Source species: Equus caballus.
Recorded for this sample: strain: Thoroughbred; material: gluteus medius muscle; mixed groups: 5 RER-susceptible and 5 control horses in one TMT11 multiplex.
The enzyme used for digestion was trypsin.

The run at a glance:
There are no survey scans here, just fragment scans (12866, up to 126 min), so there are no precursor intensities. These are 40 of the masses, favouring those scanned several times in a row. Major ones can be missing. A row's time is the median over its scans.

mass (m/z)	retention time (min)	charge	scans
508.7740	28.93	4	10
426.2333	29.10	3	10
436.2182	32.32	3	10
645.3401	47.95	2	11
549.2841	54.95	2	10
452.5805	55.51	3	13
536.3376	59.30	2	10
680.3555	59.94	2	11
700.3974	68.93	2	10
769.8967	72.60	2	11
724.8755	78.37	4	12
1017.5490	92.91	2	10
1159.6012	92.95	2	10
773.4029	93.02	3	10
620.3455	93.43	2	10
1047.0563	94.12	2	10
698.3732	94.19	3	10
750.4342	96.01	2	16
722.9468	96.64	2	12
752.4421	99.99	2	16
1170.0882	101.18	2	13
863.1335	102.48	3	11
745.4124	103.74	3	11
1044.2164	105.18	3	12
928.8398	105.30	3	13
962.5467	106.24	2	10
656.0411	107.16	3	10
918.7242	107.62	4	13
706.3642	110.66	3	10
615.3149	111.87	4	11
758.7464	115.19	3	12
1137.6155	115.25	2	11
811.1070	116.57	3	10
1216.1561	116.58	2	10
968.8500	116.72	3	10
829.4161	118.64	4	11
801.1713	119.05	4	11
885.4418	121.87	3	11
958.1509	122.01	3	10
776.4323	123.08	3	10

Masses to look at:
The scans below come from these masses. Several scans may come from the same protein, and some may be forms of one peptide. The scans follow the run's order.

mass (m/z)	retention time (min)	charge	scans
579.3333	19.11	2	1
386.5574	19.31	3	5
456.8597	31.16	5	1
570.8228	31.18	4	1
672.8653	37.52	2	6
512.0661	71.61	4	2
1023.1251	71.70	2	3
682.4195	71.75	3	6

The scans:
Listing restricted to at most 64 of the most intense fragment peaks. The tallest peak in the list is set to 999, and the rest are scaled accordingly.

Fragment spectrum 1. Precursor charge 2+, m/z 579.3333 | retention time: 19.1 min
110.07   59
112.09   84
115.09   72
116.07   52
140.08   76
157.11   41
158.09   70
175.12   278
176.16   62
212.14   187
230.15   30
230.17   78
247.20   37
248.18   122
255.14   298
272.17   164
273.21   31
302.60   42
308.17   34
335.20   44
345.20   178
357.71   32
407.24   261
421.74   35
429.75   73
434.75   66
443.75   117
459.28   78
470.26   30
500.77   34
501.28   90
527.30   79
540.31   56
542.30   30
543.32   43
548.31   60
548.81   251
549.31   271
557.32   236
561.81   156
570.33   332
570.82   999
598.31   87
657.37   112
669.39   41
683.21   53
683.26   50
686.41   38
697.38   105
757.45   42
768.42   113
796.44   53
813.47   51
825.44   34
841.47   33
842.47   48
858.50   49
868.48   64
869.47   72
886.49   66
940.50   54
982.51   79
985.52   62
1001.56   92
Possible sequences:
* (tmt)-DRNVATPR [0.99]
From: Alpha-1,4 glucan phosphorylase (PYGM, B9A9U9)
Assignments: 112.09: immonium R-17, 157.11: y1-18, 158.09: y1-17, 175.12: y1, 230.17: tag ion, 255.14: y2-17, 272.17: y2, 345.20: b1, 357.71: b4^2+, 407.24: y7^2+, 434.75: b6-18^2+, 443.75: b6^2+, 543.32: y5, 570.33: precursor-18^2+, 570.82: precursor-17^2+, 598.31: b3-17, 657.37: y6, 697.38: b4-17, 768.42: b5-17, 796.44: y7-17, 813.47: y7, 858.50: a6, 868.48: b6-18, 869.47: b6-17, 886.49: b6

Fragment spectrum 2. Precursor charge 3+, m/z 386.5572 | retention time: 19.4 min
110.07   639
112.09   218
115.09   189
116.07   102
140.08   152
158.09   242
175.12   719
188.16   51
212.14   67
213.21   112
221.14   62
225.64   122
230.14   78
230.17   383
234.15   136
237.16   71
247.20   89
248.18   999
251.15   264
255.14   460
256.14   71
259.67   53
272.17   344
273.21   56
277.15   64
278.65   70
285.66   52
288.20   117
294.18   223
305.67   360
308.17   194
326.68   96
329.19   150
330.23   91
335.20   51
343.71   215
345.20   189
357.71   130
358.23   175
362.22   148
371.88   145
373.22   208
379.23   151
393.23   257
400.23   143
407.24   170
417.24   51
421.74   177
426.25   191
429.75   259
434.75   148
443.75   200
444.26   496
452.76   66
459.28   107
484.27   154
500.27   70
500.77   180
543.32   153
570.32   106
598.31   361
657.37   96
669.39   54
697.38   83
The same neutral mass as scan 1, in a different charge state and at about the same time. Shared peaks include that scan's b1, b4^2+, b6^2+, y1, y2, y5, y6 and y7^2+.
Possible sequences:
* (tmt)-DRNVATPR [0.99]
From: Alpha-1,4 glucan phosphorylase (PYGM, B9A9U9)
Assignments: 112.09: immonium R-17, 158.09: y1-17, 175.12: y1, 230.17: tag ion, 251.15: b2^2+, 255.14: y2-17, 272.17: y2, 308.17: b3^2+, 345.20: b1, 357.71: b4^2+, 373.22: y3, 393.23: b5^2+, 407.24: y7^2+, 426.25: y4-18, 434.75: b6-18^2+, 443.75: b6^2+, 444.26: y4, 484.27: b2-17, 543.32: y5, 598.31: b3-17, 657.37: y6, 697.38: b4-17

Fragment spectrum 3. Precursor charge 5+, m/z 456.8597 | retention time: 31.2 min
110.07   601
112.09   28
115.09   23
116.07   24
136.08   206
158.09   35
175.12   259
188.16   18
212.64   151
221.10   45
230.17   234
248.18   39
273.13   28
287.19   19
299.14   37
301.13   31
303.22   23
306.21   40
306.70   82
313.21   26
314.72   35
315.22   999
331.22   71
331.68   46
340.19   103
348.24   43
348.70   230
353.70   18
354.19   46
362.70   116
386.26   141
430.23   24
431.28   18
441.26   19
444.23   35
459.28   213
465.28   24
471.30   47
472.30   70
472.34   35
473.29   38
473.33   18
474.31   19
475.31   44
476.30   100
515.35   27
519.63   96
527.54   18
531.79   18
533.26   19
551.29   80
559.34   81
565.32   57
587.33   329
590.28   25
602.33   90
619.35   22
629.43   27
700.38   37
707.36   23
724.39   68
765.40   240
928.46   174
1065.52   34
Possible sequences:
* (tmt)-TQQHYYEK(tmt)DPK(tmt)R [0.99]
From: Alpha-1,4 glucan phosphorylase (PYGM, B9A9U9)
Assignments: 110.07: immonium H, 112.09: immonium R-17, 136.08: immonium Y, 158.09: y1-17, 175.12: y1, 230.17: tag ion, 273.13: int(HY-28), 301.13: int(HY), 303.22: a1, 306.70: y3-17^2+, 315.22: y3^2+, 331.22: b1, 353.70: b4-18^2+, 354.19: b4-17^2+, 362.70: b4^2+, 431.28: a2, 441.26: b2-18, 444.23: b5^2+, 459.28: b2, 465.28: y7^3+, 473.29: int(K(tmt)D), 515.35: y2-17, 519.63: y8^3+, 551.29: b9^3+, 559.34: a3, 565.32: y9^3+, 587.33: b3, 590.28: b7^2+, 602.33: int(EK(tmt)D), 629.43: y3, 707.36: b4-17, 724.39: b4, 765.40: int(YEK(tmt)D)

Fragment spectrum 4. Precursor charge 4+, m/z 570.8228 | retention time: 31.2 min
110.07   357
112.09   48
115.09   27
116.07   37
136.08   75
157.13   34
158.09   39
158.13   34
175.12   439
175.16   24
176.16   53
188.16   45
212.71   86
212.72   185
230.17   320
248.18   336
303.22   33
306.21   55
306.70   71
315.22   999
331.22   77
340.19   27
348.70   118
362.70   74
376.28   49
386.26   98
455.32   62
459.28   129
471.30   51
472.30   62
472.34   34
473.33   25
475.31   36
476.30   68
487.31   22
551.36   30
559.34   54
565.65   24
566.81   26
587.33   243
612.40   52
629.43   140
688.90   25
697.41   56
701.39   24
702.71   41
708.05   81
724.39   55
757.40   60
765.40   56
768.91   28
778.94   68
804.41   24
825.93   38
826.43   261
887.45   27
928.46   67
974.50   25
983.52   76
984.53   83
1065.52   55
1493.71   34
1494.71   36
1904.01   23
Same neutral mass as scan 3, at another charge and at about the same time. Shared peaks include scan 3's b1, b2, b3, b4, b4^2+, y1, y3 and y3^2+.
Possible sequences:
* (tmt)-TQQHYYEK(tmt)DPK(tmt)R [0.99]
From: Alpha-1,4 glucan phosphorylase (PYGM, B9A9U9)
Assignments: 110.07: immonium H, 112.09: immonium R-17, 136.08: immonium Y, 158.09: y1-17, 175.12: y1, 230.17: tag ion, 303.22: a1, 306.70: y3-17^2+, 315.22: y3^2+, 331.22: b1, 362.70: b4^2+, 455.32: int(PK(tmt)), 459.28: b2, 487.31: int(EK(tmt)), 551.36: y5^2+, 559.34: a3, 587.33: b3, 612.40: y3-17, 629.43: y3, 688.90: y7-17^2+, 697.41: y7^2+, 724.39: b4, 765.40: int(YEK(tmt)D), 768.91: b8^2+, 778.94: y8^2+, 826.43: b9^2+, 887.45: b5

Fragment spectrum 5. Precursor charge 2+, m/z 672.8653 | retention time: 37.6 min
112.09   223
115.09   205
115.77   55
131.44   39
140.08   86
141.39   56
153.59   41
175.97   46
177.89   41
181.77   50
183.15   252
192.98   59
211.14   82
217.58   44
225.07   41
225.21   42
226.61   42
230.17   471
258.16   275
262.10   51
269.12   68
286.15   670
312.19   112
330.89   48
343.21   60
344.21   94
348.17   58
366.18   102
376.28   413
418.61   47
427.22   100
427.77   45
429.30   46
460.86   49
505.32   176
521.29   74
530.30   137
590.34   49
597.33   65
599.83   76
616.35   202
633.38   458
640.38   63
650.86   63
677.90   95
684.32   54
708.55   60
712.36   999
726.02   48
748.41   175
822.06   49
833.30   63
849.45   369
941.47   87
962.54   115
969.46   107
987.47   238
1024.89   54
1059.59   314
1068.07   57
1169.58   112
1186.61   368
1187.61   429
Possible sequences:
* (ac)-SRPLTDQEK(tmt) [0.99]
From: Alpha-1,4 glucan phosphorylase (PYGM, B9A9U9)
Assignments: 112.09: immonium R-17, 183.15: int(PL-28), 211.14: int(PL), 230.17: tag ion, 258.16: a2, 269.12: b2-17, 286.15: b2, 312.19: int(PLT), 366.18: b3-17, 376.28: y1, 427.22: int(PLTD), 505.32: y2, 521.29: y7-18^2+, 530.30: y7^2+, 597.33: b5, 599.83: y8-17^2+, 616.35: y3-17, 633.38: y3, 684.32: int(PLTDQE), 712.36: b6, 748.41: y4, 849.45: y5, 941.47: a8, 962.54: y6, 969.46: b8, 1059.59: y7

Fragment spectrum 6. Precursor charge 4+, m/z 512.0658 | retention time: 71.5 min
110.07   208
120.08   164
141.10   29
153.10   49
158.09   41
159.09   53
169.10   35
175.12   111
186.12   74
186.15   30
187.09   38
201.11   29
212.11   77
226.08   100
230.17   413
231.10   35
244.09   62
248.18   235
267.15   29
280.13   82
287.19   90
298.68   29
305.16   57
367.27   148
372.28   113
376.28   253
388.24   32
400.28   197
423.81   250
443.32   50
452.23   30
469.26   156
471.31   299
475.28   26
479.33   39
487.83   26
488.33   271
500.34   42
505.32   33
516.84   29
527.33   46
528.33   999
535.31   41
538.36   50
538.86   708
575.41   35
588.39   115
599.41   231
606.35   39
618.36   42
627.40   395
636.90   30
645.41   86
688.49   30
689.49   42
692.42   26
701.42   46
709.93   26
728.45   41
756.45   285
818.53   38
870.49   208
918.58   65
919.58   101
Possible sequences:
* (tmt)-GLAGVENVTELK(tmt)K(tmt) [0.99]
From: Alpha-1,4 glucan phosphorylase (PYGM, B9A9U9)
Assignments: 226.08: int(EN-18), 230.17: tag ion, 231.10: int(TE), 244.09: int(EN), 287.19: b1, 367.27: y2^2+, 372.28: a2, 376.28: y1, 400.28: b2, 423.81: y3^2+, 443.32: a3, 471.31: b3, 479.33: y4-18^2+, 488.33: y4^2+, 500.34: a4, 528.33: b4, 538.86: y5^2+, 588.39: y6^2+, 599.41: a5, 627.40: b5, 636.90: y7-17^2+, 645.41: y7^2+, 701.42: y8-17^2+, 709.93: y8^2+, 728.45: a6, 756.45: b6, 870.49: b7

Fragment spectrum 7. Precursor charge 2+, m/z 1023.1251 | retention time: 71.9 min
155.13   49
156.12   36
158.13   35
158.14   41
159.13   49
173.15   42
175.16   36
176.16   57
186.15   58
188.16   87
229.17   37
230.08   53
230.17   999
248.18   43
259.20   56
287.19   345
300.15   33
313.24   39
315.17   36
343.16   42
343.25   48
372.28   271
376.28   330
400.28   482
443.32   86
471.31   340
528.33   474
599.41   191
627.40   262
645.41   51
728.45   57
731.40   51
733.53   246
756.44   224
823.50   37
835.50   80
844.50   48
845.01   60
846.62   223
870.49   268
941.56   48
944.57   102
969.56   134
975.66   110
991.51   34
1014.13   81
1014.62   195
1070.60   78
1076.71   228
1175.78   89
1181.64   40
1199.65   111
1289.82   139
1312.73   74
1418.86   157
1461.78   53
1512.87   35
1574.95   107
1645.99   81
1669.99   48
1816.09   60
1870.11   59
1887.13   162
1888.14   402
The same neutral mass as scan 6, in a different charge state and at about the same time. The peaks in common include that scan's b2, b3, b4, b5, b6, b7, y1 and y7^2+.
Possible sequences:
* (tmt)-GLAGVENVTELK(tmt)K(tmt) [0.99]
From: Alpha-1,4 glucan phosphorylase (PYGM, B9A9U9)
Assignments: 230.17: tag ion, 259.20: a1, 287.19: b1, 315.17: int(NVT), 343.16: int(VEN), 372.28: a2, 376.28: y1, 400.28: b2, 443.32: a3, 471.31: b3, 528.33: b4, 599.41: a5, 627.40: b5, 645.41: y7^2+, 728.45: a6, 733.53: y2, 756.44: b6, 823.50: y11^2+, 835.50: b12^2+, 846.62: y3, 870.49: b7, 941.56: a8, 969.56: b8, 975.66: y4, 1014.13: precursor-18^2+, 1014.62: precursor-17^2+, 1070.60: b9, 1076.71: y5, 1175.78: y6, 1181.64: b10-18, 1199.65: b10, 1289.82: y7, 1312.73: b11, 1418.86: y8, 1574.95: y10, 1645.99: y11, 1669.99: b12

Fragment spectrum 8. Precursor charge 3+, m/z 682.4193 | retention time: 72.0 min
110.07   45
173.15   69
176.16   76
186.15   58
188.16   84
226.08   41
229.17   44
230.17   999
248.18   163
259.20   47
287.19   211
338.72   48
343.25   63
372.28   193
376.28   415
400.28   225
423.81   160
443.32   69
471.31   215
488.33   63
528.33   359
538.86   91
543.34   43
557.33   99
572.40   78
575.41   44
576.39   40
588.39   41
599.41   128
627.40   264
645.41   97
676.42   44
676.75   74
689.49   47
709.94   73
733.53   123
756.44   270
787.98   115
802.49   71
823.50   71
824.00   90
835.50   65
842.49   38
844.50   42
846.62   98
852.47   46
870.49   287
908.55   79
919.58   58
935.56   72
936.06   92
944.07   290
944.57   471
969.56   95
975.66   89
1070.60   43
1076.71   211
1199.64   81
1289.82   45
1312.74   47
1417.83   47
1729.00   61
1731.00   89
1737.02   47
Same neutral mass as scan 7, in a different charge state and at about the same time. The peaks in common include scan 7's y1, y2, y3, y4, y5, y7, y7^2+ and y11^2+.
Possible sequences:
* (tmt)-GLAGVENVTELK(tmt)K(tmt) [0.99]
From: Alpha-1,4 glucan phosphorylase (PYGM, B9A9U9)
Assignments: 230.17: tag ion, 259.20: a1, 287.19: b1, 372.28: a2, 376.28: y1, 400.28: b2, 423.81: y3^2+, 443.32: a3, 471.31: b3, 488.33: y4^2+, 528.33: b4, 538.86: y5^2+, 588.39: y6^2+, 599.41: a5, 627.40: b5, 645.41: y7^2+, 676.42: precursor-18^3+, 676.75: precursor-17^3+, 709.94: y8^2+, 733.53: y2, 756.44: b6, 787.98: y10^2+, 823.50: y11^2+, 824.00: y11^2+ 13C, 835.50: b12^2+, 842.49: a7, 846.62: y3, 852.47: b7-18, 870.49: b7, 969.56: b8, 975.66: y4, 1070.60: b9, 1076.71: y5, 1199.64: b10, 1289.82: y7, 1312.74: b11

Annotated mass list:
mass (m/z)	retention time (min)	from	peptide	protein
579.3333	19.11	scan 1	(tmt)-DRNVATPR	PYGM
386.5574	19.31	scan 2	(tmt)-DRNVATPR	PYGM
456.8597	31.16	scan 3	(tmt)-TQQHYYEK(tmt)DPK(tmt)R	PYGM
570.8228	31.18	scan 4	(tmt)-TQQHYYEK(tmt)DPK(tmt)R	PYGM
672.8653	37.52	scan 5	(ac)-SRPLTDQEK(tmt)	PYGM
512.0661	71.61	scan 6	(tmt)-GLAGVENVTELK(tmt)K(tmt)	PYGM
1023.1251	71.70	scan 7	(tmt)-GLAGVENVTELK(tmt)K(tmt)	PYGM
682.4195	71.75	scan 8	(tmt)-GLAGVENVTELK(tmt)K(tmt)	PYGM

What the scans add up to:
- Scans 1, 2, 3, 4, 5, 6, 7 and 8: 4 peptides of Alpha-1,4 glucan phosphorylase (PYGM, B9A9U9). These scans cover residues 2-10, 18-30, 43-50 and 71-82 of its 842 residues.